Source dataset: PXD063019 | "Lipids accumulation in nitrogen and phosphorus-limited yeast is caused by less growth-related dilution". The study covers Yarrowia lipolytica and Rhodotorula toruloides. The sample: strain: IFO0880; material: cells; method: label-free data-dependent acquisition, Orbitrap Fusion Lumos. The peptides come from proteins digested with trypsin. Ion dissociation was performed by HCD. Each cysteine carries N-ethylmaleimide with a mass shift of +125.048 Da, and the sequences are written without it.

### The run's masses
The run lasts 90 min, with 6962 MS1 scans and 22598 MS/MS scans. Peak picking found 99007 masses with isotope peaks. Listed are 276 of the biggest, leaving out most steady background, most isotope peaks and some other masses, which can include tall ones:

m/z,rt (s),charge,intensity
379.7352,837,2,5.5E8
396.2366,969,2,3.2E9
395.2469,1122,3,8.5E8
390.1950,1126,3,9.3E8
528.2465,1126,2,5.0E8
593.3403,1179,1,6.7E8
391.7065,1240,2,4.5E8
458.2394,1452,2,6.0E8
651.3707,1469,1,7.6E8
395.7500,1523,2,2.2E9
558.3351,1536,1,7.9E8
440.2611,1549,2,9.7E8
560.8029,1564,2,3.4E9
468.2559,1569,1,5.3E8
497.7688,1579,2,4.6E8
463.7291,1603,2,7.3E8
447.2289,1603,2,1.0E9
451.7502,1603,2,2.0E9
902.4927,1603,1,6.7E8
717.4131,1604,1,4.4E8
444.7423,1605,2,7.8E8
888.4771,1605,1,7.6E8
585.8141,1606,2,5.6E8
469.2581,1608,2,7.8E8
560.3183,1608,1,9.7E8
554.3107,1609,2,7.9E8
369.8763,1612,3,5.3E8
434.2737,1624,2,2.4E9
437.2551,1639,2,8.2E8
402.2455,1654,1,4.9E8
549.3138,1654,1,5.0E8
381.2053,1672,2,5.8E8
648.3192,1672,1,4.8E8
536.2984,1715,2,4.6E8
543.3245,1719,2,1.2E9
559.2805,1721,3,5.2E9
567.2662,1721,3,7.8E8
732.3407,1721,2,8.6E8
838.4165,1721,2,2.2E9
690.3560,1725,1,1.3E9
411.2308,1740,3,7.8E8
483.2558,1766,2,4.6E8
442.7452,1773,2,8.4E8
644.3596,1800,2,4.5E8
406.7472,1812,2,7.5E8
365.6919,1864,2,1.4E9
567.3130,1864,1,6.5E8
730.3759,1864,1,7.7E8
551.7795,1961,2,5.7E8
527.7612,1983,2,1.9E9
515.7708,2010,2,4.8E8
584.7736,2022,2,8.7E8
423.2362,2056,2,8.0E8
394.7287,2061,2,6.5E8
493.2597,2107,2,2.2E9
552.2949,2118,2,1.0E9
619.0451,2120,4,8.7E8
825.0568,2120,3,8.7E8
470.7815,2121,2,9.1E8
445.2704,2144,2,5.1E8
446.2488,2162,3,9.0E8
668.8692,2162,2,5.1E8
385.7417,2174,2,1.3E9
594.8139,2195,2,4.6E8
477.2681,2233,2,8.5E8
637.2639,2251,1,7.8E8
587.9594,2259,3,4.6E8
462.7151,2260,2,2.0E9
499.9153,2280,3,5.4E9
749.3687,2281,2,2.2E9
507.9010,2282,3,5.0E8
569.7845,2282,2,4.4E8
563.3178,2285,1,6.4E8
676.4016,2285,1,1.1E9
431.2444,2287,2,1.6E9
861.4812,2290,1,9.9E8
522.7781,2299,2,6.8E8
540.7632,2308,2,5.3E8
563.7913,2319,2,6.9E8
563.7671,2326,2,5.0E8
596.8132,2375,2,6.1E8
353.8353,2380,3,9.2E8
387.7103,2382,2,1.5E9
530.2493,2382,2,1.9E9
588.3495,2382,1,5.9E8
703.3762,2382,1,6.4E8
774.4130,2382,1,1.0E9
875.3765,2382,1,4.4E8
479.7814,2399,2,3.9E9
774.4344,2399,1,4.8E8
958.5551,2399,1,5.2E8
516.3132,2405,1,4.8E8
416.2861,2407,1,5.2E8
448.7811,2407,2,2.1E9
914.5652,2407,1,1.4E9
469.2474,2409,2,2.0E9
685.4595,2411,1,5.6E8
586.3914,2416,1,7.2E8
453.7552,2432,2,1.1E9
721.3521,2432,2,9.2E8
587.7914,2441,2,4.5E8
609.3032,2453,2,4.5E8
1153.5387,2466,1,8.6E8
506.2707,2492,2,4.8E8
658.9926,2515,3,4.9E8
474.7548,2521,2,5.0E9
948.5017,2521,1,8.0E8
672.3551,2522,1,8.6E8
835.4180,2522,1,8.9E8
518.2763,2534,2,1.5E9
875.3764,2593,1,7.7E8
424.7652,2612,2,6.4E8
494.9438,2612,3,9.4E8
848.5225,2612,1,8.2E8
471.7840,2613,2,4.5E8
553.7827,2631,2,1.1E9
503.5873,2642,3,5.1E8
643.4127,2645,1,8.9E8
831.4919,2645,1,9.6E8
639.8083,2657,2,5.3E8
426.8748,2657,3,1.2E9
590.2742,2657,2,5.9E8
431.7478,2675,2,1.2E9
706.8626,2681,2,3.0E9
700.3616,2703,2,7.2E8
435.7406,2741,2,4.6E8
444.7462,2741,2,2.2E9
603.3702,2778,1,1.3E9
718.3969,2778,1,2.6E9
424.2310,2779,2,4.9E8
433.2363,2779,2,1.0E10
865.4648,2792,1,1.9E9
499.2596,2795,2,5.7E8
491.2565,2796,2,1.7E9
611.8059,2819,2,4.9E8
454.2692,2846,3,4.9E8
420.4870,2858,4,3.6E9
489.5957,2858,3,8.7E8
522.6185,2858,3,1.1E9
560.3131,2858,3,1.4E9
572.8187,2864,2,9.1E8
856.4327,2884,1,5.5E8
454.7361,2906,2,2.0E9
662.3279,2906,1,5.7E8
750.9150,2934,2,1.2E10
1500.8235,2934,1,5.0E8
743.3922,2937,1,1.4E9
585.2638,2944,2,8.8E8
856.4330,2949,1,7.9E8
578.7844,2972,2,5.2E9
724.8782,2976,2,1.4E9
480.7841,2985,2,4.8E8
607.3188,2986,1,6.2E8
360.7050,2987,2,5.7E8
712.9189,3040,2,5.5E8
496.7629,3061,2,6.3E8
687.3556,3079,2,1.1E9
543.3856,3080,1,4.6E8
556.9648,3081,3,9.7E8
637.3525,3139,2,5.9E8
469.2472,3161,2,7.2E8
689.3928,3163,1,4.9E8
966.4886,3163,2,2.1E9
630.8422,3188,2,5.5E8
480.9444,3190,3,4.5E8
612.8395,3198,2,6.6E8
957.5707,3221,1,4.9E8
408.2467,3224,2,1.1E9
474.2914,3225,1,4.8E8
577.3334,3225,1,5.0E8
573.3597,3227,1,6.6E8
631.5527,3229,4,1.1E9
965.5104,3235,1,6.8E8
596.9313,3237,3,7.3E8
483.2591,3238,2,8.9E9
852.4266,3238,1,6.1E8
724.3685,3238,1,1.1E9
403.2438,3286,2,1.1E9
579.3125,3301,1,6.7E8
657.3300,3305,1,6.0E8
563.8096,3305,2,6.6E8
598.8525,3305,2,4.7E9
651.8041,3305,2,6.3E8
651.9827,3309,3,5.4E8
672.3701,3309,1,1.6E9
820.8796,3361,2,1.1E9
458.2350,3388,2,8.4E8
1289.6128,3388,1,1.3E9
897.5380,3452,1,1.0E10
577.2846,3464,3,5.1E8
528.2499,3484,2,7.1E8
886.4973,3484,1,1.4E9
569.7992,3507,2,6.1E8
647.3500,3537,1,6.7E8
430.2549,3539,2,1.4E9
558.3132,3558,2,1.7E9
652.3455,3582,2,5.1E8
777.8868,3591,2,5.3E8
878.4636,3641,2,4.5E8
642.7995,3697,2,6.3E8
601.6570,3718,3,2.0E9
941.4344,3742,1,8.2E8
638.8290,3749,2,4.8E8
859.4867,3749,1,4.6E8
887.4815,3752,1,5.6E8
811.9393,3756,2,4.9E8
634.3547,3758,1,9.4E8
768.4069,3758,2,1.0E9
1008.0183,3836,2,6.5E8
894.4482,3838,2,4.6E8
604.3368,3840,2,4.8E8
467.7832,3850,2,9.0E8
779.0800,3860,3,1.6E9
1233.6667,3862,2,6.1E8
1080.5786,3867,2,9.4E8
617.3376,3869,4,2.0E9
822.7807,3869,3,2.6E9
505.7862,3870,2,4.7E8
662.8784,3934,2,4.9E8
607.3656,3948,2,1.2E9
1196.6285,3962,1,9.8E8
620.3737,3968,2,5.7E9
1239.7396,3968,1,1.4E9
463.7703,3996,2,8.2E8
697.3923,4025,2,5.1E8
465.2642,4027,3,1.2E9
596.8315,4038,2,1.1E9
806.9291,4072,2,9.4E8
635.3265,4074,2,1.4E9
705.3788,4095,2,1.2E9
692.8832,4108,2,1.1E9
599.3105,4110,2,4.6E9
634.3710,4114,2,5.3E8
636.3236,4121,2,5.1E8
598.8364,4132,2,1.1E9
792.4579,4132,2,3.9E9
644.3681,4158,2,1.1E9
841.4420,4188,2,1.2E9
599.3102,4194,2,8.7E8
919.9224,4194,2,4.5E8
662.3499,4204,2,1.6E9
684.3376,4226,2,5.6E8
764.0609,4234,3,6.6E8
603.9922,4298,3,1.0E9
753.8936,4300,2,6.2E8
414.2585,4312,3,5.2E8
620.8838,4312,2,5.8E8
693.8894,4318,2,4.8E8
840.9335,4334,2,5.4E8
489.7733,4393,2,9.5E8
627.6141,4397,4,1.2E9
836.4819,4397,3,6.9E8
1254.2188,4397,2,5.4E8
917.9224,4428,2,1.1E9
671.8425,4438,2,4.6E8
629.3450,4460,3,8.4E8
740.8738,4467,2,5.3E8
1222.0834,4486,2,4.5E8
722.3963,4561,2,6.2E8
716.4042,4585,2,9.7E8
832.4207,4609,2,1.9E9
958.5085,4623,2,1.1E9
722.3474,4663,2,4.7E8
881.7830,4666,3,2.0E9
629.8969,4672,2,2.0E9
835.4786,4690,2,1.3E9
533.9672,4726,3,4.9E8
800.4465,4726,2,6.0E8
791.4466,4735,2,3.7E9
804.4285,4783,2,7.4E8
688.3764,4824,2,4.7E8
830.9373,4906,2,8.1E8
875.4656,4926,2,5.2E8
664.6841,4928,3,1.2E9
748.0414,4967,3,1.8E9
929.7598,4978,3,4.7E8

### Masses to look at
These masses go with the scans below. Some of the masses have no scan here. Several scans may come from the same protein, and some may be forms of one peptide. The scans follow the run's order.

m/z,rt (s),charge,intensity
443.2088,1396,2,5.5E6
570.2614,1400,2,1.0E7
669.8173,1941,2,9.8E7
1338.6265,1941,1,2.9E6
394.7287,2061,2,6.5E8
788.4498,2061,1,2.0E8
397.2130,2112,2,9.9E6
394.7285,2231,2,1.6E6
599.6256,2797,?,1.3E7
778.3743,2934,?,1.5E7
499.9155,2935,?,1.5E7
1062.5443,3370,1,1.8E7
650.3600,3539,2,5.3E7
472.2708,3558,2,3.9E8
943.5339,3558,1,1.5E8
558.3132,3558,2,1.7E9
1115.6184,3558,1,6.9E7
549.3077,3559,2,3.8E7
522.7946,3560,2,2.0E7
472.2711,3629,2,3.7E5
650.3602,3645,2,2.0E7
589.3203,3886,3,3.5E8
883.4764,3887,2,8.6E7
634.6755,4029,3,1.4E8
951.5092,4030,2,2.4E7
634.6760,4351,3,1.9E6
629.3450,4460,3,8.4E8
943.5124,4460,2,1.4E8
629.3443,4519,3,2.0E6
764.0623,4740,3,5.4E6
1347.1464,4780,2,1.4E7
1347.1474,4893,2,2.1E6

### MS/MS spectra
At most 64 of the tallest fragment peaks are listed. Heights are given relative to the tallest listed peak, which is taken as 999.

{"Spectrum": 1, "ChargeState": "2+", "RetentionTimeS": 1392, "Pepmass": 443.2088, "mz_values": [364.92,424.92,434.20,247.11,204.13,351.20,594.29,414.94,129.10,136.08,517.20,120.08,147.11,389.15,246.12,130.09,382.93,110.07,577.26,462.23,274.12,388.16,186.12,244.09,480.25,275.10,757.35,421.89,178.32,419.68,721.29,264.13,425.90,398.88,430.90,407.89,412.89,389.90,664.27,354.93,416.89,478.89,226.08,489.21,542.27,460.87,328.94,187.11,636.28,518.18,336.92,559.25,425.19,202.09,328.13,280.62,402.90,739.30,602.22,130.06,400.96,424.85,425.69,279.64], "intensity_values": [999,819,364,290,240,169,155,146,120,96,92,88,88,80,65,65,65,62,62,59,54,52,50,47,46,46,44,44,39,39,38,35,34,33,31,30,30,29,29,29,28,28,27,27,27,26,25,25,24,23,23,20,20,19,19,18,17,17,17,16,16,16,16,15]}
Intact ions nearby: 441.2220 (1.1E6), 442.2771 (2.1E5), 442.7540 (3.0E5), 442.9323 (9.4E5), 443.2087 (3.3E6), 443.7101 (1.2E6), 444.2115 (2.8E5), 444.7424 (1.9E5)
Annotation: prec-18^2+ (434.20); y2 (204.13); y3 (351.20); y5 (594.29); y1-18 (129.10); Y immonium (136.08); b4-18 (517.20); F immonium (120.08); y1 (147.11); b3-17 (389.15); y1-17 (130.09); y5-17 (577.26); y4-18 (462.23); b2-18 (274.12); b3-18 (388.16); y2-18 (186.12); y4 (480.25); b2-17 (275.10); y6 (757.35); b6-18 (721.29); a2 (264.13); b5-18 (664.27); y2-17 (187.11); b4-17 (518.18); b6 (739.30)
Best match: QYNEFGK
Estimated confidence: confident
Protein: RHTO0S24e01024g1_1 (RHTO0S_24e01024g, A0A061BGW9)

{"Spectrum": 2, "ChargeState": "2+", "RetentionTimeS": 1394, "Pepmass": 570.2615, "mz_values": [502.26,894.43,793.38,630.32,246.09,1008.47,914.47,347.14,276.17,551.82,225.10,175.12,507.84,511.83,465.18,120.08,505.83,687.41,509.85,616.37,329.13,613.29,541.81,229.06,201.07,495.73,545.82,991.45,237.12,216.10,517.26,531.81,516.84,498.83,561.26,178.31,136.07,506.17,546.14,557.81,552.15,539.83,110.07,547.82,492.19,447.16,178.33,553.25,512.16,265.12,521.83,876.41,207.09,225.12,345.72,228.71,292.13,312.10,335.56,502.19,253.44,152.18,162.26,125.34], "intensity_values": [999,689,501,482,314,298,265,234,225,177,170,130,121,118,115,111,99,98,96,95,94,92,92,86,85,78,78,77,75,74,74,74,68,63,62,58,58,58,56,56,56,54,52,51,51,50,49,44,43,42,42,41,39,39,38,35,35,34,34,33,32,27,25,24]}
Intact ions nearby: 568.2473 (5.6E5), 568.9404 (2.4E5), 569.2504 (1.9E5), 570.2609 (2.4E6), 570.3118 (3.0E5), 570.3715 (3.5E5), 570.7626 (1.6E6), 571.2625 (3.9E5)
Annotation: y4 (502.26); y7 (894.43); y6 (793.38); y5 (630.32); b2 (246.09); y8 (1008.47); b3 (347.14); y2 (276.17); y1 (175.12); b3-18 (329.13); y5-17 (613.29); b2-17 (229.06); y8-18^2+ (495.73); y8-17 (991.45); int. TY-28 (237.12); int. NT (216.10); prec-18^2+ (561.26); Y immonium (136.07); b4-18 (492.19); int. TY (265.12); int. YQ (292.13)
Best match: MNTYQPETR
Estimated confidence: confident
Protein: leucine--tRNA ligase (FGENESH: predicted gene_12.68, A0A0K3CMW6)

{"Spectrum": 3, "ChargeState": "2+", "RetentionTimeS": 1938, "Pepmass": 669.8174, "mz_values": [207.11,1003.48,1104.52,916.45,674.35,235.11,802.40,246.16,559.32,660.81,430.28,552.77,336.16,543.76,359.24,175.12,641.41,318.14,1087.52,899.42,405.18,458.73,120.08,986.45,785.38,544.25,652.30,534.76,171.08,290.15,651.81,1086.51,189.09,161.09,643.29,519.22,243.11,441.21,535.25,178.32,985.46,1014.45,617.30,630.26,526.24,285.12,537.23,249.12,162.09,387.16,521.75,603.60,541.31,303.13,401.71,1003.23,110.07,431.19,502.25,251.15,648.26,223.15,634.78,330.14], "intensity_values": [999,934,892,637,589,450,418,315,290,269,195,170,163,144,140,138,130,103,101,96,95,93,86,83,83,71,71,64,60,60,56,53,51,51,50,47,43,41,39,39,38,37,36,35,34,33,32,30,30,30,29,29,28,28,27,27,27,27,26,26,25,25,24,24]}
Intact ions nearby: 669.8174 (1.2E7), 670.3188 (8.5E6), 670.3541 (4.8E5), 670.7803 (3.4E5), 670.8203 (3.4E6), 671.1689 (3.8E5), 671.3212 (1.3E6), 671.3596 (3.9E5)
Annotation: a2 (207.11); y9 (1003.48); y10 (1104.52); y8 (916.45); y6 (674.35); b2 (235.11); y7 (802.40); y2 (246.16); y5 (559.32); prec-18^2+ (660.81); y4 (430.28); y10^2+ (552.77); b3 (336.16); y10-18^2+ (543.76); y3 (359.24); y1 (175.12); b3-18 (318.14); y8-17 (899.42); b4-18 (405.18); y8^2+ (458.73); F immonium (120.08); y9-17 (986.45); y7-17 (785.38); y10-17^2+ (544.25); int. TS-18 (171.08); y10-18 (1086.51); int. TS (189.09); int. TS-28 (161.09); b5-18 (519.22); int. NQ (243.11); y9-18 (985.46); y11-18^2+ (617.30); int. TSN-18 (285.12); b5 (537.23); int. FT (249.12); y5-18 (541.31); int. TSN (303.13); y7^2+ (401.71); int. TSNQ (431.19); b6-17 (648.26); int. SNQ (330.14)
Best match: SFTSNQDEAIAR
Estimated confidence: confident
Protein: FGENESH: predicted gene_16.44 protein (FGENESH: predicted gene_16.44, A0A0K3CR26)

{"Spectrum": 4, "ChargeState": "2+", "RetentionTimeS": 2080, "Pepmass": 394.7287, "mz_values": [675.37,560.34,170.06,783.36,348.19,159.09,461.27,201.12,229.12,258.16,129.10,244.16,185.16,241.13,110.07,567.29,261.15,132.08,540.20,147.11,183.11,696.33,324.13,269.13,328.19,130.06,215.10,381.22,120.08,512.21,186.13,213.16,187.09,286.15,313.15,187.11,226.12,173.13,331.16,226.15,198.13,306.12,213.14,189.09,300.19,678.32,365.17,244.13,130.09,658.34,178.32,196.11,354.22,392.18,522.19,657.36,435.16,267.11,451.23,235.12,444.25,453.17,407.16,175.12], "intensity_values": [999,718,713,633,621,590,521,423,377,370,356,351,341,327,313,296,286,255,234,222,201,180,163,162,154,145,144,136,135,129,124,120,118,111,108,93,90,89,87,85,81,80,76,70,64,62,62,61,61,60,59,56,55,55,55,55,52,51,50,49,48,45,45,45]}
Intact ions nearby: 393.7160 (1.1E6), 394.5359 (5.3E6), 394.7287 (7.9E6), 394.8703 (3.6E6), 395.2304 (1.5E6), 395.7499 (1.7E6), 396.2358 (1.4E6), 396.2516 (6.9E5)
Annotation: y6 (675.37); y5 (560.34); y3 (348.19); y4 (461.27); a2 (201.12); b2 (229.12); y1-18 (129.10); y2 (261.15); y1 (147.11); b3 (328.19); y3-17 (331.16); a3 (300.19); y2-17 (244.13); y1-17 (130.09); y6-17 (658.34); y6-18 (657.36); y4-17 (444.25)
Best match: IDVLSNK
Estimated confidence: confident
Protein: FGENESH: predicted gene_16.44 protein (FGENESH: predicted gene_16.44, A0A0K3CR26)

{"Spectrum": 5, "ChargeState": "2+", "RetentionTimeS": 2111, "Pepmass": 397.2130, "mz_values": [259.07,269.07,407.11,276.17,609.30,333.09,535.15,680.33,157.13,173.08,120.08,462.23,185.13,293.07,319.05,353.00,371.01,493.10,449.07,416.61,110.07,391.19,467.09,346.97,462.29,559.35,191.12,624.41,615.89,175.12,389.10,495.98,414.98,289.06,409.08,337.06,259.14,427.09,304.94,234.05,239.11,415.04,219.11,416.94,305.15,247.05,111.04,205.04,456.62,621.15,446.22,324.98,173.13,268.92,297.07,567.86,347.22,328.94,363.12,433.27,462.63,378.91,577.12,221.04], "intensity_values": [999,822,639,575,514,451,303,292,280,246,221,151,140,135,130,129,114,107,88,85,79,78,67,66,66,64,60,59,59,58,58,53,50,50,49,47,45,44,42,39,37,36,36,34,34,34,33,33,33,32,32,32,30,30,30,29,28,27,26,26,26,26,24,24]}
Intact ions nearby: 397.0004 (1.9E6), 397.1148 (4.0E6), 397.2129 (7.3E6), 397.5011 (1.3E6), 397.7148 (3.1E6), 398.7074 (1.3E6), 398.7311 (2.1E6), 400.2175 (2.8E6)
Annotation: y2 (276.17); y5 (609.30); y6 (680.33); a2 (157.13); F immonium (120.08); y4 (462.23); b2 (185.13); y3 (391.19); y1 (175.12); y2-17 (259.14); y5^2+ (305.15)
Best match: LAFADTR
Estimated confidence: confident
Protein: Lincomycin-condensing protein lmbA (FGENESH: predicted gene_12.279, A0A0K3CMQ4)

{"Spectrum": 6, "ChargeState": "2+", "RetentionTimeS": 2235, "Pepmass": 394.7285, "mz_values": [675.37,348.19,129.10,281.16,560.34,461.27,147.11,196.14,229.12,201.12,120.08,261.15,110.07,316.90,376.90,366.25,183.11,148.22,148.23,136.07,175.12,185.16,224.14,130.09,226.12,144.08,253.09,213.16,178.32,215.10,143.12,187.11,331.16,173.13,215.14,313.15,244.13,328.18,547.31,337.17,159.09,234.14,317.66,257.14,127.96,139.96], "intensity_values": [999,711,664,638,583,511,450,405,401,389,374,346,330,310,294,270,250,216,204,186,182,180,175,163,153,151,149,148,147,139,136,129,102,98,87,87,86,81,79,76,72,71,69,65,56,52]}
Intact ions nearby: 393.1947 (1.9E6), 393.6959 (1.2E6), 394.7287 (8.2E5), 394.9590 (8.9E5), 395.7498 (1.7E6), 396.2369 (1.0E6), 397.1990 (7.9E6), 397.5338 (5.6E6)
Same precursor as scan 4, but 3 min later. Recurring here: scan 4's b2, b3, y1, y2, y3, y4, y5 and y6.
Annotation: y6 (675.37); y3 (348.19); y1-18 (129.10); y5 (560.34); y4 (461.27); y1 (147.11); b2 (229.12); a2 (201.12); y2 (261.15); int. VL-28 (185.16); y1-17 (130.09); int. VL (213.16); int. DV (215.10); int. DV-28 (187.11); y3-17 (331.16); y2-17 (244.13); b3 (328.18)
Best match: IDVLSNK
Estimated confidence: confident
Protein: FGENESH: predicted gene_16.44 protein (FGENESH: predicted gene_16.44, A0A0K3CR26)

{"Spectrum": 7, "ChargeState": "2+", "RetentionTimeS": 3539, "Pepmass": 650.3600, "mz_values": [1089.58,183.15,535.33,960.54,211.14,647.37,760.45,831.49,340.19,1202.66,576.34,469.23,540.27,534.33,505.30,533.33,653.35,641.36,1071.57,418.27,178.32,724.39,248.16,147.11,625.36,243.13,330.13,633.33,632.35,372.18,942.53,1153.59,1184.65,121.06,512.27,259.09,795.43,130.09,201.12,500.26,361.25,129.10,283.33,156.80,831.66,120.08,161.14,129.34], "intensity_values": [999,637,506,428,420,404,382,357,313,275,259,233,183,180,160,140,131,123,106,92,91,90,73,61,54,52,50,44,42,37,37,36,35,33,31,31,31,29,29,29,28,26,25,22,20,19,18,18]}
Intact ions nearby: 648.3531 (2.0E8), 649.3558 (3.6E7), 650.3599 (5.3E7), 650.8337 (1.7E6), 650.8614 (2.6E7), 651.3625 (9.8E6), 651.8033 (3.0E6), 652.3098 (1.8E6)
Annotation: y11 (1089.58); a2 (183.15); y10 (960.54); b2 (211.14); y7 (647.37); y8 (760.45); y9 (831.49); b3 (340.19); y12 (1202.66); y6 (576.34); b4 (469.23); b5 (540.27); y5 (505.30); b6 (653.35); prec-18^2+ (641.36); y11-18 (1071.57); y4 (418.27); b7 (724.39); y2 (248.16); y1 (147.11); a6 (625.36); int. LE (243.13); int. EEA (330.13); int. LEE (372.18); y10-18 (942.53); y12-18 (1184.65); a5 (512.27); int. EE (259.09); b8 (795.43); y1-17 (130.09); y3 (361.25); y1-18 (129.10)
Best match: PLEEALAASGLTK
Estimated confidence: confident
Protein: FGENESH: predicted gene_16.44 protein (FGENESH: predicted gene_16.44, A0A0K3CR26)

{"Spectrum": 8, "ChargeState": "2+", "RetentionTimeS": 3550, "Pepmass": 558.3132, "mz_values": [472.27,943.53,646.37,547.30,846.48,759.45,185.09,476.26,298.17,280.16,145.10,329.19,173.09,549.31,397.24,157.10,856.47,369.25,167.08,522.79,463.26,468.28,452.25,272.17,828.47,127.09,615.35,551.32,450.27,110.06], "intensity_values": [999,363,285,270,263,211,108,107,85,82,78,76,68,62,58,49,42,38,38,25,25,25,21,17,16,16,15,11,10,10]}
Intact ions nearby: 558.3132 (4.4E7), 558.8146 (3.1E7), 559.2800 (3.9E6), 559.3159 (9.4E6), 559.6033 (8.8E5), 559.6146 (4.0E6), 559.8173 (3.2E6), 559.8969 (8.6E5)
Annotation: y9^2+ (472.27); y9 (943.53); y6 (646.37); y5 (547.30); y8 (846.48); y7 (759.45); int. PS (185.09); y4 (476.26); int. PSL (298.17); int. PSL-18 (280.16); a2 (145.10); y3 (329.19); b2 (173.09); prec-18^2+ (549.31); int. PSLV (397.24); int. PS-28 (157.10); int. PS-18 (167.08); y10^2+ (522.79); y9-18^2+ (463.26); int. PSLVA (468.28); b5-18 (452.25); y2 (272.17); y8-18 (828.47); int. PSLVAF (615.35); b6-18 (551.32)
Best match: ATPSLVAFGPR
Estimated confidence: confident
Protein: FGENESH: predicted gene_16.44 protein (FGENESH: predicted gene_16.44, A0A0K3CR26)

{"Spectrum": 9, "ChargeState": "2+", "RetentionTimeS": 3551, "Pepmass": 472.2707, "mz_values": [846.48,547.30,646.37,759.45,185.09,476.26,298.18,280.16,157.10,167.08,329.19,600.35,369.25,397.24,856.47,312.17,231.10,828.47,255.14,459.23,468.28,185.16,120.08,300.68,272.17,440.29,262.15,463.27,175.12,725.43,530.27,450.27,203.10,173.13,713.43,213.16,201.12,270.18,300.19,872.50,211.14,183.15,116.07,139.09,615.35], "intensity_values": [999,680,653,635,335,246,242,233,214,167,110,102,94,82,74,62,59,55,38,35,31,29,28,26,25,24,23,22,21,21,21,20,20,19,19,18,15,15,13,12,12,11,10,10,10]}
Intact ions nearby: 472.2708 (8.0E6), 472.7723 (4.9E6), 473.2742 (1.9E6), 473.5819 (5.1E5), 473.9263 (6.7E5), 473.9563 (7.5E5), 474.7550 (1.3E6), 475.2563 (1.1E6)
Relative to scan 8, this peptide measures about 172.09 Da lighter. The two peak together, so the shorter may have broken off the longer in the ion source. The peaks in common include that scan's y2, y3, y4, y5, y6, y7 and y8.
Annotation: y8 (846.48); y5 (547.30); y6 (646.37); y7 (759.45); b2 (185.09); y4 (476.26); b3 (298.18); b3-18 (280.16); a2 (157.10); b2-18 (167.08); y3 (329.19); a4 (369.25); b4 (397.24); y3-17 (312.17); y8-18 (828.47); y2-17 (255.14); y4-17 (459.23); b5 (468.28); int. LV-28 (185.16); F immonium (120.08); y2 (272.17); a5 (440.29); prec-18^2+ (463.27); y1 (175.12); y5-17 (530.27); b5-18 (450.27); int. SL-28 (173.13); int. LV (213.16); int. SL (201.12); a3 (270.18); int. SLV (300.19); b6 (615.35)
Best match: PSLVAFGPR
Estimated confidence: confident
Protein: FGENESH: predicted gene_16.44 protein (FGENESH: predicted gene_16.44, A0A0K3CR26)

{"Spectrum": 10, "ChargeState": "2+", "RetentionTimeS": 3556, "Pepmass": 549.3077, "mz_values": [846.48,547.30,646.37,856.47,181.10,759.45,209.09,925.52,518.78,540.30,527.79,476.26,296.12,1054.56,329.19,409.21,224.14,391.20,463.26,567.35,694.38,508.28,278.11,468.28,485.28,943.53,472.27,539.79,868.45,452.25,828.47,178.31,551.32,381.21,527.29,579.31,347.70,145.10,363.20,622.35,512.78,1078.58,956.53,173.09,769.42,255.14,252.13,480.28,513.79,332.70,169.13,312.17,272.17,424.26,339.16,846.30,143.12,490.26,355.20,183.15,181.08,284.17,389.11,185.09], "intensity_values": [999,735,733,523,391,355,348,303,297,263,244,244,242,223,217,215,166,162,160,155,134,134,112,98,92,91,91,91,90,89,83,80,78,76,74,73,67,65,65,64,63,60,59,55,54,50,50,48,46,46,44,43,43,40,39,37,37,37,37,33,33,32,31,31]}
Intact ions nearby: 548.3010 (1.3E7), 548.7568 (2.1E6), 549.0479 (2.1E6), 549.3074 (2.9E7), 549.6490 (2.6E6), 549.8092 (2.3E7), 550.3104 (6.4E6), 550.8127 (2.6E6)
Annotation: y8 (846.48); y5 (547.30); y6 (646.37); int. T[Dehydrated]P (181.10); y7 (759.45); y9-18 (925.52); prec-18^2+ (540.30); y4 (476.26); y3 (329.19); a3 (224.14); y9-18^2+ (463.26); int. PSLVA (468.28); y9 (943.53); y9^2+ (472.27); b5 (452.25); y8-18 (828.47); b6 (551.32); int. T[Dehydrated]PSL (381.21); b7 (622.35); b8 (769.42); y2-17 (255.14); b3 (252.13); y10^2+ (513.79); y3-17 (312.17); y2 (272.17); b4 (339.16); int. PS (185.09)
Best match: AT[Dehydrated]PSLVAFGPR
Estimated confidence: possible
Also possible: ATPS[Dehydrated]LVAFGPR - unlikely
Protein: FGENESH: predicted gene_16.44 protein (FGENESH: predicted gene_16.44, A0A0K3CR26), if the peptide is right

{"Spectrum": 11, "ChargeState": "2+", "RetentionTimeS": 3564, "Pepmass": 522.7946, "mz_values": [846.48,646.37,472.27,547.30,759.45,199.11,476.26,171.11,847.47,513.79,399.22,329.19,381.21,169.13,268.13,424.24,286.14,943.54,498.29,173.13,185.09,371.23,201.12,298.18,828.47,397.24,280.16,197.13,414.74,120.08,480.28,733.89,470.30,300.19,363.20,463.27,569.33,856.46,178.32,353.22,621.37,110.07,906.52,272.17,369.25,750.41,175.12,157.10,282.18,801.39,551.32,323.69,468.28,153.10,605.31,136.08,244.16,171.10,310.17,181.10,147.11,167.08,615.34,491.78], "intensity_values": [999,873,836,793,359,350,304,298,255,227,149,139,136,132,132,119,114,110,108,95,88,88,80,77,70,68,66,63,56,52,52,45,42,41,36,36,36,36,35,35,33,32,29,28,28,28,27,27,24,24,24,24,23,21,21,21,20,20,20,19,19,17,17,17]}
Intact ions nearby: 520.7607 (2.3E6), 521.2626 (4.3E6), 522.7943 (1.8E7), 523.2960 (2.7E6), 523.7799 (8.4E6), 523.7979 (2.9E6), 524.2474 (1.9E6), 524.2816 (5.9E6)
Relative to scan 8, the neutral mass is about 71.04 Da lighter. The two peak together, so the shorter may have broken off the longer in the ion source. Shared peaks include that scan's y3, y4, y5, y6, y7, y8, y9 and y9^2+.
Annotation: y8 (846.48); y6 (646.37); y9^2+ (472.27); y5 (547.30); y7 (759.45); b2 (199.11); y4 (476.26); a2 (171.11); prec-18^2+ (513.79); b4 (399.22); y3 (329.19); b4-18 (381.21); b3-18 (268.13); b3 (286.14); y9 (943.54); b5 (498.29); int. SL-28 (173.13); int. PS (185.09); a4 (371.23); int. SL (201.12); int. PSL (298.18); y8-18 (828.47); int. PSLV (397.24); int. PSL-18 (280.16); y8-18^2+ (414.74); F immonium (120.08); b5-18 (480.28); a5 (470.30); int. SLV (300.19); y9-18^2+ (463.27); b6 (569.33); y2 (272.17); y1 (175.12); int. PS-28 (157.10); int. SLV-18 (282.18); b6-18 (551.32); y6^2+ (323.69); int. PSLVA (468.28); b2-18 (181.10); int. PS-18 (167.08)
Best match: TPSLVAFGPR
Estimated confidence: confident
Protein: FGENESH: predicted gene_16.44 protein (FGENESH: predicted gene_16.44, A0A0K3CR26)

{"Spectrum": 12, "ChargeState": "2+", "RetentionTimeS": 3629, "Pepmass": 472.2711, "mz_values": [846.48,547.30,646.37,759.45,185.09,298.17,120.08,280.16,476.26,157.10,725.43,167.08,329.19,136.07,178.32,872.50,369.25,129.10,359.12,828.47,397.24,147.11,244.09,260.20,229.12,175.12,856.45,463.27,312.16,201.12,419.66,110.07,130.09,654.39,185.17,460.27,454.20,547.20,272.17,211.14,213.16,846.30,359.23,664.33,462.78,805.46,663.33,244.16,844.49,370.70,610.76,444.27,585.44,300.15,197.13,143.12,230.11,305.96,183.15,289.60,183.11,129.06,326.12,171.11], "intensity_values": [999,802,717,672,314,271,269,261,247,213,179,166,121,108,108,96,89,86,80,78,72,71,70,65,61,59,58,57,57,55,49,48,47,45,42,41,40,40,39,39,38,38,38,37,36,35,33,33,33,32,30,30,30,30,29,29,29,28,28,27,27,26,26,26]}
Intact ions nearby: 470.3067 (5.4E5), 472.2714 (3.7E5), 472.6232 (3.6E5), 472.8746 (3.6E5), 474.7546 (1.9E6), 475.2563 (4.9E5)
Same precursor as scan 9. Recurring here: scan 9's y1, y2, y3, y4, y5, y6, y7 and y8.
Annotation: y8 (846.48); y5 (547.30); y6 (646.37); y7 (759.45); b2 (185.09); b3 (298.17); F immonium (120.08); b3-18 (280.16); y4 (476.26); a2 (157.10); b2-18 (167.08); y3 (329.19); a4 (369.25); y8-18 (828.47); b4 (397.24); y1 (175.12); y3-17 (312.16); int. SL (201.12); int. LV-28 (185.17); y2 (272.17); int. LV (213.16); int. VA-28 (143.12); int. SL-18 (183.11); int. VA (171.11)
Best match: PSLVAFGPR
Estimated confidence: confident
Protein: FGENESH: predicted gene_16.44 protein (FGENESH: predicted gene_16.44, A0A0K3CR26)

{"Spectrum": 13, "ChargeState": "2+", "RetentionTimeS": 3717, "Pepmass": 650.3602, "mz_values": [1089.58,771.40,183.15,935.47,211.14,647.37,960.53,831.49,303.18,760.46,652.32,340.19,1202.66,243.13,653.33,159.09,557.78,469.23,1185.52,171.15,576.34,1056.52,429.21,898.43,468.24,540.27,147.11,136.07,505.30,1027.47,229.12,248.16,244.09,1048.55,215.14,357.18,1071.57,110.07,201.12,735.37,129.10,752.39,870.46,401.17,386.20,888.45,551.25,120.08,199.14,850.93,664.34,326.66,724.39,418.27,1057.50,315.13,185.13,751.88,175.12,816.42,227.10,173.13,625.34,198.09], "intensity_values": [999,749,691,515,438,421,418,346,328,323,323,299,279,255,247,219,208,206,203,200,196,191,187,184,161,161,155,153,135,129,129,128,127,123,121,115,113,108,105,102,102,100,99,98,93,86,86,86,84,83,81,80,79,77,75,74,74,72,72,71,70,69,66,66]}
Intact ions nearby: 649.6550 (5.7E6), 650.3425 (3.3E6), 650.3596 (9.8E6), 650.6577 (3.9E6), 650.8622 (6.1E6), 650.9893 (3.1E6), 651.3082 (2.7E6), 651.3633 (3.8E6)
Same precursor as scan 7, but 3 min later. The peaks in common include that scan's y5, y6, y7, y8, y9, y10, y11 and y12.
Annotation: y11 (1089.58); a2 (183.15); b2 (211.14); y7 (647.37); y10 (960.53); y9 (831.49); y8 (760.46); b3 (340.19); y12 (1202.66); int. LE (243.13); b4 (469.23); y6 (576.34); b5 (540.27); y1 (147.11); y5 (505.30); y2 (248.16); int. LT (215.14); y11-18 (1071.57); y1-18 (129.10); b7 (724.39); y4 (418.27); int. AL (185.13)
Best match: PLEEALAASGLTK
Estimated confidence: confident
Protein: FGENESH: predicted gene_16.44 protein (FGENESH: predicted gene_16.44, A0A0K3CR26)

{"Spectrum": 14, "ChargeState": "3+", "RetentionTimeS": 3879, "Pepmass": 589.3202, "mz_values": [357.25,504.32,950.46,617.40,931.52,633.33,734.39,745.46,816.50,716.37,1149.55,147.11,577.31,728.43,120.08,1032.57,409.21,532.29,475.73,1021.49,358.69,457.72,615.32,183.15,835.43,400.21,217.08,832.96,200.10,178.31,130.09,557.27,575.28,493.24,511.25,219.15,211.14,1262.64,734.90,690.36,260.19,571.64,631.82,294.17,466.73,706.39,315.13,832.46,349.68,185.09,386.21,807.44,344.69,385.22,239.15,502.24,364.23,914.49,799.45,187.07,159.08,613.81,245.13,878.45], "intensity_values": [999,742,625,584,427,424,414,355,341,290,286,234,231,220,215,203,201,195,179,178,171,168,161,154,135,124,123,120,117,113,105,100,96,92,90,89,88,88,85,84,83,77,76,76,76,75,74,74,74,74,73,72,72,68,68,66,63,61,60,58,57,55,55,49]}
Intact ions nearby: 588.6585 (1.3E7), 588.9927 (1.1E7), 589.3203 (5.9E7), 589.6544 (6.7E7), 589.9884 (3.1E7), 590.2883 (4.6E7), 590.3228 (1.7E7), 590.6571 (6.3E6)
Annotation: y3 (357.25); y4 (504.32); b8 (950.46); y5 (617.40); y8 (931.52); b5 (633.33); b6 (734.39); y6 (745.46); y7 (816.50); b6-18 (716.37); b10 (1149.55); y1 (147.11); y6-17 (728.43); b2-17^2+ (120.08); y9 (1032.57); b7-18^2+ (409.21); b4 (532.29); b8^2+ (475.73); b9 (1021.49); b6-18^2+ (358.69); b5-18 (615.32); int. PI-28 (183.15); b7 (835.43); int. TD (217.08); int. AQ (200.10); y1-17 (130.09); b10^2+ (575.28); b9^2+ (511.25); int. PI (211.14); b11 (1262.64); y2 (260.19); b11^2+ (631.82); b8-18^2+ (466.73); a6 (706.39); int. DAQ (315.13); a7 (807.44); b3 (385.22); b2-17 (239.15); b9-18^2+ (502.24); y8-17 (914.49); int. DA (187.07); int. DA-28 (159.08); int. FP (245.13)
Best match: VREFTTTDAQLFPIK
Estimated confidence: confident
Protein: FGENESH: predicted gene_16.44 protein (FGENESH: predicted gene_16.44, A0A0K3CR26)

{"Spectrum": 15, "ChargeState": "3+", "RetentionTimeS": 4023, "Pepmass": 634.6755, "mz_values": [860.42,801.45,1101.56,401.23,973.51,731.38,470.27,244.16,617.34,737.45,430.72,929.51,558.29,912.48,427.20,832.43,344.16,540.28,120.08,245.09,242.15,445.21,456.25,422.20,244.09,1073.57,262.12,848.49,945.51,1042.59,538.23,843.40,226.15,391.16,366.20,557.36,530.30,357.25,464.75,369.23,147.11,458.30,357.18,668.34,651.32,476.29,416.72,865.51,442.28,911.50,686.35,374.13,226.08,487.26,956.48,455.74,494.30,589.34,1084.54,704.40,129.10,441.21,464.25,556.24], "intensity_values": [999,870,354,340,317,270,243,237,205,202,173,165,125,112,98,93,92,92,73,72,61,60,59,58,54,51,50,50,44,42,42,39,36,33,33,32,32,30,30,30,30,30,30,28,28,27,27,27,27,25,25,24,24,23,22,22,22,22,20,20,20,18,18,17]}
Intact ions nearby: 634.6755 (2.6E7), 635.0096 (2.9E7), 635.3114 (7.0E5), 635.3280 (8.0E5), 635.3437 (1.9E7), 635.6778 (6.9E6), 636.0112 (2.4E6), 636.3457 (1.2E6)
Annotation: b7 (860.42); y7 (801.45); b9 (1101.56); y7^2+ (401.23); b8 (973.51); b6 (731.38); b4 (470.27); y2 (244.16); b5 (617.34); y7-64 (737.45); b7^2+ (430.72); y8 (929.51); int. PM[Oxidation]VTI (558.29); y8-17 (912.48); a7 (832.43); int. PM[Oxidation]V (344.16); F immonium (120.08); int. PM[Oxidation] (245.09); int. LQ (242.15); int. PM[Oxidation]VT (445.21); y8-18^2+ (456.25); b7-17^2+ (422.20); int. NE (244.09); a9 (1073.57); int. FN (262.12); a8 (945.51); y9 (1042.59); b7-17 (843.40); y2-18 (226.15); int. FNE (391.16); b6^2+ (366.20); y5 (557.36); y3 (357.25); y7-64^2+ (369.23); y1 (147.11); y4 (458.30); b3 (357.18); y8-64 (865.51); a4 (442.28); y8-18 (911.50); int. NE-18 (226.08); b8^2+ (487.26); b8-17 (956.48); a5 (589.34); b9-17 (1084.54); y6 (704.40); y1-18 (129.10)
Best match: REAIFNELQPM[Oxidation]VTIPK
Estimated confidence: confident
Protein: FGENESH: predicted gene_16.44 protein (FGENESH: predicted gene_16.44, A0A0K3CR26)

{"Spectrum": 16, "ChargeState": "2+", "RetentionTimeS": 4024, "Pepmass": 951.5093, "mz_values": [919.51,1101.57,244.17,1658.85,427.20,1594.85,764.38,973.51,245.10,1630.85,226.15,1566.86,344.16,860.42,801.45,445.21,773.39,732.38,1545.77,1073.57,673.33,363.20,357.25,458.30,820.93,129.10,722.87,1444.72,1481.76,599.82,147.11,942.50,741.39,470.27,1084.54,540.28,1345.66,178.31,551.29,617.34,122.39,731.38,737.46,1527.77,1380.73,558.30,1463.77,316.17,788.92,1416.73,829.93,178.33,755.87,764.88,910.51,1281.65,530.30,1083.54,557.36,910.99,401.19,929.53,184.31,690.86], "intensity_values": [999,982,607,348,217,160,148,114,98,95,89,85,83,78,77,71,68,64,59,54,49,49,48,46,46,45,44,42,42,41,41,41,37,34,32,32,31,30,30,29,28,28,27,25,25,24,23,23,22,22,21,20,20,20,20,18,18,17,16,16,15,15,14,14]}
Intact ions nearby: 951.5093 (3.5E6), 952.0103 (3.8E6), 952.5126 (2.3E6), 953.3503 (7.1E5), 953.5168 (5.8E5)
Same neutral mass as scan 15, in a different charge state and at about the same time. Shared peaks include scan 15's b8, b9, y1, y2, y3, y4, y5 and y7.
Annotation: prec-64^2+ (919.51); b9 (1101.57); y2 (244.17); b14 (1658.85); b14-64 (1594.85); b13-18^2+ (764.38); b8 (973.51); int. PM[Oxidation] (245.10); a14 (1630.85); y2-18 (226.15); int. PM[Oxidation]V (344.16); b7 (860.42); y7 (801.45); int. PM[Oxidation]VT (445.21); b13^2+ (773.39); b13 (1545.77); a9 (1073.57); b11^2+ (673.33); y3 (357.25); y4 (458.30); b14-18^2+ (820.93); y1-18 (129.10); b12^2+ (722.87); b12 (1444.72); b13-64 (1481.76); b10^2+ (599.82); y1 (147.11); prec-18^2+ (942.50); b4 (470.27); b9-17 (1084.54); b11 (1345.66); b9^2+ (551.29); b5 (617.34); b6 (731.38); y7-64 (737.46); b13-18 (1527.77); b12-64 (1380.73); int. PM[Oxidation]VTI (558.30); a12 (1416.73); b14^2+ (829.93); b13-17^2+ (764.88); b11-64 (1281.65); y5 (557.36)
Best match: REAIFNELQPM[Oxidation]VTIPK
Estimated confidence: confident
Protein: FGENESH: predicted gene_16.44 protein (FGENESH: predicted gene_16.44, A0A0K3CR26)

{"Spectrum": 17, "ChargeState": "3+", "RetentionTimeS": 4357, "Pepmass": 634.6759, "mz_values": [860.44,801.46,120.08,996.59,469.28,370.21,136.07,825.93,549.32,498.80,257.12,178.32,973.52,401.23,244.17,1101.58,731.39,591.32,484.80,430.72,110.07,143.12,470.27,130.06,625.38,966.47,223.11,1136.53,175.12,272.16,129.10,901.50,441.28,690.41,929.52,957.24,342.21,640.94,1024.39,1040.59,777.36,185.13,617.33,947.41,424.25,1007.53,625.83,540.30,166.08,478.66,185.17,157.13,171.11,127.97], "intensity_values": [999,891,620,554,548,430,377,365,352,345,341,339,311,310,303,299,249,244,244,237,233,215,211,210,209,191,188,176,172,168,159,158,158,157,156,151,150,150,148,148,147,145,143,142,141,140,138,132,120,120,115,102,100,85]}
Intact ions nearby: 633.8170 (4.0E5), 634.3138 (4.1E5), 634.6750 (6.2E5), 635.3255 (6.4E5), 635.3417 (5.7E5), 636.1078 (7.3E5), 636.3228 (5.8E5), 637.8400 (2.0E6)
The same precursor as scan 15, but 6 min later. The peaks in common include scan 15's b7, b7^2+, b8, b9, y2, y7, y7^2+ and y8.
Annotation: b7 (860.44); y7 (801.46); F immonium (120.08); b8 (973.52); y7^2+ (401.23); y2 (244.17); b9 (1101.58); b6 (731.39); b7^2+ (430.72); b4 (470.27); y1-18 (129.10); y8 (929.52); b5 (617.33)
Best match: REAIFNELQPM[Oxidation]VTIPK
Estimated confidence: probable
Protein: FGENESH: predicted gene_16.44 protein (FGENESH: predicted gene_16.44, A0A0K3CR26)

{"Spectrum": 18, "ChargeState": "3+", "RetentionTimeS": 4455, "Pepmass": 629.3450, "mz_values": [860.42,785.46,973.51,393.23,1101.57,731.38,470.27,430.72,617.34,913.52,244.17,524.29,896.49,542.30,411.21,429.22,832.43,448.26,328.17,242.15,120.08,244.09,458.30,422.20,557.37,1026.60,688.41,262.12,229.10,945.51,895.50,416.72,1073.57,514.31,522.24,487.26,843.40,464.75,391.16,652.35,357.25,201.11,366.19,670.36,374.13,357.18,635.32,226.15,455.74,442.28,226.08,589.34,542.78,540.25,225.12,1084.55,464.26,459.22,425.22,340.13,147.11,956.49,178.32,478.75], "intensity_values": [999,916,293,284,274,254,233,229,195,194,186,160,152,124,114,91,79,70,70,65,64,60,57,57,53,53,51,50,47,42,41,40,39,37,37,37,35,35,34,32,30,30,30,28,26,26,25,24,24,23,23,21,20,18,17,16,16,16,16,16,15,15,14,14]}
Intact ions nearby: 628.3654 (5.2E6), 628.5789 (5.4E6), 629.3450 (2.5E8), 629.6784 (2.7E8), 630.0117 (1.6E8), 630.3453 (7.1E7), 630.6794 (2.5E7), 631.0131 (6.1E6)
Relative to scan 16, this peptide measures about 15.99 Da lighter. Shared peaks include that scan's b7, b8, b9, y1, y2, y3, y4 and y5. Moved by the same mass: that scan's y7 to 785.46.
Annotation: b7 (860.42); y7 (785.46); b8 (973.51); y7^2+ (393.23); b9 (1101.57); b6 (731.38); b4 (470.27); b7^2+ (430.72); b5 (617.34); y8 (913.52); y2 (244.17); y8-17 (896.49); int. PMVTI (542.30); int. PMVT (429.22); a7 (832.43); y8-18^2+ (448.26); int. PMV (328.17); int. LQ (242.15); F immonium (120.08); int. NE (244.09); y4 (458.30); b7-17^2+ (422.20); y5 (557.37); y9 (1026.60); y6 (688.41); int. FN (262.12); int. PM (229.10); a8 (945.51); y8-18 (895.50); a9 (1073.57); b8^2+ (487.26); b7-17 (843.40); int. FNE (391.16); y3 (357.25); int. PM-28 (201.11); b6^2+ (366.19); b3 (357.18); y2-18 (226.15); a4 (442.28); int. NE-18 (226.08); a5 (589.34); b9-17^2+ (542.78); b9-17 (1084.55); y1 (147.11); b8-17 (956.49); b8-17^2+ (478.75)
Best match: REAIFNELQPMVTIPK
Estimated confidence: confident
Protein: FGENESH: predicted gene_16.44 protein (FGENESH: predicted gene_16.44, A0A0K3CR26)

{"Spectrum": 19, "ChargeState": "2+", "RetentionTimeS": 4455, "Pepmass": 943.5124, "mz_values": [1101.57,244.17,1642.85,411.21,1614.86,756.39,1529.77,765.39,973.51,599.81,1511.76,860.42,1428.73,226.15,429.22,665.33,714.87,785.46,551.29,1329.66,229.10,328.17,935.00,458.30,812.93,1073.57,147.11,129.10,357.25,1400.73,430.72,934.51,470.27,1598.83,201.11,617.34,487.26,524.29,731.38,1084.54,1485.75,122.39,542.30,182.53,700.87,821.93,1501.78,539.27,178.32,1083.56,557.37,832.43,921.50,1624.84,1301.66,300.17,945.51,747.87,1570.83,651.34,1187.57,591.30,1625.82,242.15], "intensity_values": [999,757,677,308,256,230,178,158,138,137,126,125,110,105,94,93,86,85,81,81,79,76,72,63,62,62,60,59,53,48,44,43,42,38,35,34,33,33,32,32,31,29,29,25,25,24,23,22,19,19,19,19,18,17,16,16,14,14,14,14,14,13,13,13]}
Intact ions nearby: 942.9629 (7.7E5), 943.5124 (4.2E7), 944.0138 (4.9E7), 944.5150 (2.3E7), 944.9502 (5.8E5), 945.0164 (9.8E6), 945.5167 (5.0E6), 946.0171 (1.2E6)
The same neutral mass as scan 18, in a different charge state and at about the same time. Shared peaks include that scan's b8^2+, b9, y1, y2, y3, y4, y5 and y7.
Annotation: b9 (1101.57); y2 (244.17); b14 (1642.85); a14 (1614.86); b13-18^2+ (756.39); b13 (1529.77); b13^2+ (765.39); b8 (973.51); b10^2+ (599.81); b13-18 (1511.76); b7 (860.42); b12 (1428.73); y2-18 (226.15); int. PMVT (429.22); b11^2+ (665.33); b12^2+ (714.87); y7 (785.46); b9^2+ (551.29); b11 (1329.66); int. PM (229.10); int. PMV (328.17); prec-17^2+ (935.00); y4 (458.30); b14-18^2+ (812.93); a9 (1073.57); y1 (147.11); y1-18 (129.10); y3 (357.25); a12 (1400.73); prec-18^2+ (934.51); b4 (470.27); int. PM-28 (201.11); b5 (617.34); b8^2+ (487.26); b6 (731.38); b9-17 (1084.54); b14^2+ (821.93); a13 (1501.78); b9-18 (1083.56); y5 (557.37); a7 (832.43); b14-18 (1624.84); a11 (1301.66); a8 (945.51); b10-17^2+ (591.30); int. LQ (242.15)
Best match: REAIFNELQPMVTIPK
Estimated confidence: confident
Protein: FGENESH: predicted gene_16.44 protein (FGENESH: predicted gene_16.44, A0A0K3CR26)

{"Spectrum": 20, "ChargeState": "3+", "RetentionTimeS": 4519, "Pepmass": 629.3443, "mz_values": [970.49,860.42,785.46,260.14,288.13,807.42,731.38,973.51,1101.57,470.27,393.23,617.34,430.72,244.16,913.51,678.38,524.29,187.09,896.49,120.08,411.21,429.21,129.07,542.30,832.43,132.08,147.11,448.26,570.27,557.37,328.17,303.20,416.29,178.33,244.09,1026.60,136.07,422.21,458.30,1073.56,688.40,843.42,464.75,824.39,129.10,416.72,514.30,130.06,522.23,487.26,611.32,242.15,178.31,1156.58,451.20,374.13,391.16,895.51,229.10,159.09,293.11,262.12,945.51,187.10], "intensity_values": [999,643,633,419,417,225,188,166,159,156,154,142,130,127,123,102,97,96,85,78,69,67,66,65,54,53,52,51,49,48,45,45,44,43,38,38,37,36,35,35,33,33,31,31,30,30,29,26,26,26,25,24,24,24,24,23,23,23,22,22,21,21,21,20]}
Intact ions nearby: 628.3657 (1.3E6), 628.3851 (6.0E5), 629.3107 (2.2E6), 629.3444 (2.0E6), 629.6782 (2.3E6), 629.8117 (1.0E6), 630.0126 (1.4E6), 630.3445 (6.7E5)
The same neutral mass as scan 19, in a different charge state. Recurring here: scan 19's b8, b8^2+, b9, y1, y2, y4, y5 and y7.
Annotation: b7 (860.42); y7 (785.46); b6 (731.38); b8 (973.51); b9 (1101.57); b4 (470.27); y7^2+ (393.23); b5 (617.34); b7^2+ (430.72); y2 (244.16); y8 (913.51); y8-17 (896.49); F immonium (120.08); int. PMVT (429.21); int. PMVTI (542.30); a7 (832.43); y1 (147.11); y8-18^2+ (448.26); y5 (557.37); int. PMV (328.17); int. NE (244.09); y9 (1026.60); b7-17^2+ (422.21); y4 (458.30); y6 (688.40); y1-18 (129.10); b8^2+ (487.26); int. LQ (242.15); int. FNE (391.16); y8-18 (895.51); int. PM (229.10); int. FN (262.12); a8 (945.51)
Best match: REAIFNELQPMVTIPK
Estimated confidence: confident
Protein: FGENESH: predicted gene_16.44 protein (FGENESH: predicted gene_16.44, A0A0K3CR26)

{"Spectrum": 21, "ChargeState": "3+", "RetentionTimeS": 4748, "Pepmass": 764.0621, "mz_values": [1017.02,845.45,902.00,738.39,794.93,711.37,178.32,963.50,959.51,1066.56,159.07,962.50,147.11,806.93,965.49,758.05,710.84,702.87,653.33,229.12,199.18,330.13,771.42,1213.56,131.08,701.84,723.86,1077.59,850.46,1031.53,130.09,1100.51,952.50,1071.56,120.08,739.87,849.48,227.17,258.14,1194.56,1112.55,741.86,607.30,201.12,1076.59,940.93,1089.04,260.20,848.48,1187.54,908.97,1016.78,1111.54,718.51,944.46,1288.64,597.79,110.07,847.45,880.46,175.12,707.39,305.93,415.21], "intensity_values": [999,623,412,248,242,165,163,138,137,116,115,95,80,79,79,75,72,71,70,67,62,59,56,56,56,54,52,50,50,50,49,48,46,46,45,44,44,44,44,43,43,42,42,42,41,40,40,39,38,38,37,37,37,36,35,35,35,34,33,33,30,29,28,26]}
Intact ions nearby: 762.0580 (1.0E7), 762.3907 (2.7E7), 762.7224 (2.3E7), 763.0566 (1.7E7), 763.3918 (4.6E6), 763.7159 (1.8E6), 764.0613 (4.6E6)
Annotation: y17^2+ (1017.02); y14^2+ (845.45); y15^2+ (902.00); y12^2+ (738.39); y13^2+ (794.93); y18^3+ (711.37); y16^2+ (959.51); y18^2+ (1066.56); b2 (159.07); prec-18^3+ (758.05); y11^2+ (702.87); y10^2+ (653.33); int. DI (229.12); int. VN[Deamidated]D (330.13); a2 (131.08); b3 (258.14); int. DI-28 (201.12); y10-17 (1288.64); y1 (175.12)
Best match: SAVN[Deamidated]DITIAVPVWYTEAQRR
Estimated confidence: probable
Protein: FGENESH: predicted gene_16.44 protein (FGENESH: predicted gene_16.44, A0A0K3CR26)

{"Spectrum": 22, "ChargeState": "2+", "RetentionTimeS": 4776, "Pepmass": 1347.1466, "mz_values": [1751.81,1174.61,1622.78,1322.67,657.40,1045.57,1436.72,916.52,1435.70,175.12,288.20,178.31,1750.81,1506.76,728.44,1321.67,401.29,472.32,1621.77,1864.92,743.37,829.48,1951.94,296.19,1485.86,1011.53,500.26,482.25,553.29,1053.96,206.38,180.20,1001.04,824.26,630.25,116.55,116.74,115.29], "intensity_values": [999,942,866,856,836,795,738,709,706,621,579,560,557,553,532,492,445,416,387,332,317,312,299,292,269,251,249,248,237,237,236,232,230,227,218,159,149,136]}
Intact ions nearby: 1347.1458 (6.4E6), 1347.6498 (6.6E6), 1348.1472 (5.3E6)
Annotation: y16 isotope (1751.81); y11 (1174.61); y6 (657.40); y10 (1045.57); y9 (916.52); y13 (1435.70); y1 (175.12); y2 (288.20); y16 (1750.81); y14 (1506.76); y7 (728.44); y12 (1321.67); y3 (401.29); y4 (472.32); y15 (1621.77); y8 (829.48); b3-18 (296.19); b5 (500.26); b6-18 (553.29)
Best match: VTLADAGDSIEDANFEESTANAAILR
Estimated confidence: confident
Protein: leucine--tRNA ligase (FGENESH: predicted gene_12.68, A0A0K3CMW6)

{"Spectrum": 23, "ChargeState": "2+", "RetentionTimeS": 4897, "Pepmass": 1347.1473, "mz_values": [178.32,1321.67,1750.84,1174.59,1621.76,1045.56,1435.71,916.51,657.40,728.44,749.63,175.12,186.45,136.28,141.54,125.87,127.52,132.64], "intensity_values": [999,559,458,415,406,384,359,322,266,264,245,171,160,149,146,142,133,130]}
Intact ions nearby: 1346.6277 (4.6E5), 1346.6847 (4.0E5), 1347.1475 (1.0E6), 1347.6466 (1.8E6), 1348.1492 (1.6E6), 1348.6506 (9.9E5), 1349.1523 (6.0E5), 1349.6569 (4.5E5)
Same precursor as scan 22, but 2 min later. Recurring here: scan 22's y7, y9, y10, y11, y12, y13, y15 and y16.
Annotation: y12 (1321.67); y16 (1750.84); y11 (1174.59); y15 (1621.76); y10 (1045.56); y13 (1435.71); y9 (916.51); y6 (657.40); y7 (728.44); y1 (175.12)
Best match: VTLADAGDSIEDANFEESTANAAILR
Estimated confidence: probable
Protein: leucine--tRNA ligase (FGENESH: predicted gene_12.68, A0A0K3CMW6)

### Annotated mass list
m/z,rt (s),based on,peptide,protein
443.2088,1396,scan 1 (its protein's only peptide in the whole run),QYNEFGK,RHTO0S24e01024g1_1 (A0A061BGW9) (rests on one peptide)
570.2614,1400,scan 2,MNTYQPETR,leucine--tRNA ligase (A0A0K3CMW6)
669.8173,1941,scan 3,SFTSNQDEAIAR,FGENESH: predicted gene_16.44 protein (A0A0K3CR26)
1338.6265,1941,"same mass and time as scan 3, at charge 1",SFTSNQDEAIAR,FGENESH: predicted gene_16.44 protein (A0A0K3CR26)
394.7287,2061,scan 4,IDVLSNK,FGENESH: predicted gene_16.44 protein (A0A0K3CR26)
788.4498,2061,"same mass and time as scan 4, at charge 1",IDVLSNK,FGENESH: predicted gene_16.44 protein (A0A0K3CR26)
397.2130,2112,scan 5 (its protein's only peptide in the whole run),LAFADTR,Lincomycin-condensing protein lmbA (A0A0K3CMQ4) (rests on one peptide)
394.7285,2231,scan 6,IDVLSNK,FGENESH: predicted gene_16.44 protein (A0A0K3CR26)
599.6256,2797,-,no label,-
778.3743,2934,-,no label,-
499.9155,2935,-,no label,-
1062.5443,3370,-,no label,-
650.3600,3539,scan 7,PLEEALAASGLTK,FGENESH: predicted gene_16.44 protein (A0A0K3CR26)
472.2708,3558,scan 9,PSLVAFGPR,FGENESH: predicted gene_16.44 protein (A0A0K3CR26)
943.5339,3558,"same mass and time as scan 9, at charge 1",PSLVAFGPR,FGENESH: predicted gene_16.44 protein (A0A0K3CR26)
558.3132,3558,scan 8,ATPSLVAFGPR,FGENESH: predicted gene_16.44 protein (A0A0K3CR26)
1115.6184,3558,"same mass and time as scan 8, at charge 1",ATPSLVAFGPR,FGENESH: predicted gene_16.44 protein (A0A0K3CR26)
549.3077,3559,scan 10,AT[Dehydrated]PSLVAFGPR (only a guess),"FGENESH: predicted gene_16.44 protein (A0A0K3CR26), if the peptide is right"
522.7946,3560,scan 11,TPSLVAFGPR,FGENESH: predicted gene_16.44 protein (A0A0K3CR26)
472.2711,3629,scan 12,PSLVAFGPR,FGENESH: predicted gene_16.44 protein (A0A0K3CR26)
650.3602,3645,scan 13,PLEEALAASGLTK,FGENESH: predicted gene_16.44 protein (A0A0K3CR26)
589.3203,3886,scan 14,VREFTTTDAQLFPIK,FGENESH: predicted gene_16.44 protein (A0A0K3CR26)
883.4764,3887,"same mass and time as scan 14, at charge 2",VREFTTTDAQLFPIK,FGENESH: predicted gene_16.44 protein (A0A0K3CR26)
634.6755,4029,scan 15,REAIFNELQPM[Oxidation]VTIPK,FGENESH: predicted gene_16.44 protein (A0A0K3CR26)
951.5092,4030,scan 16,REAIFNELQPM[Oxidation]VTIPK,FGENESH: predicted gene_16.44 protein (A0A0K3CR26)
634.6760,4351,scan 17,REAIFNELQPM[Oxidation]VTIPK,FGENESH: predicted gene_16.44 protein (A0A0K3CR26)
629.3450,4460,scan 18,REAIFNELQPMVTIPK,FGENESH: predicted gene_16.44 protein (A0A0K3CR26)
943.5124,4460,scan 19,REAIFNELQPMVTIPK,FGENESH: predicted gene_16.44 protein (A0A0K3CR26)
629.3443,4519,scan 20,REAIFNELQPMVTIPK,FGENESH: predicted gene_16.44 protein (A0A0K3CR26)
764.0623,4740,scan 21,SAVN[Deamidated]DITIAVPVWYTEAQRR,FGENESH: predicted gene_16.44 protein (A0A0K3CR26)
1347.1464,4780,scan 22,VTLADAGDSIEDANFEESTANAAILR,leucine--tRNA ligase (A0A0K3CMW6)
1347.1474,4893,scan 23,VTLADAGDSIEDANFEESTANAAILR,leucine--tRNA ligase (A0A0K3CMW6)

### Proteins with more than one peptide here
- Scans 2, 22 and 23: 2 peptides of leucine--tRNA ligase (FGENESH: predicted gene_12.68, A0A0K3CMW6). These scans cover residues 597-605 and 786-811 of its 1120 residues.
- Scans 3, 4, 6, 7, 8, 9, 11, 12, 13, 14, 15, 16, 17, 18, 19, 20 and 21: 9 peptides of FGENESH: predicted gene_16.44 protein (FGENESH: predicted gene_16.44, A0A0K3CR26). These scans cover residues 35-45, 135-154, 254-260, 319-331, 362-373, 388-402 and 735-750 of its 793 residues. Scan 10 may belong here too.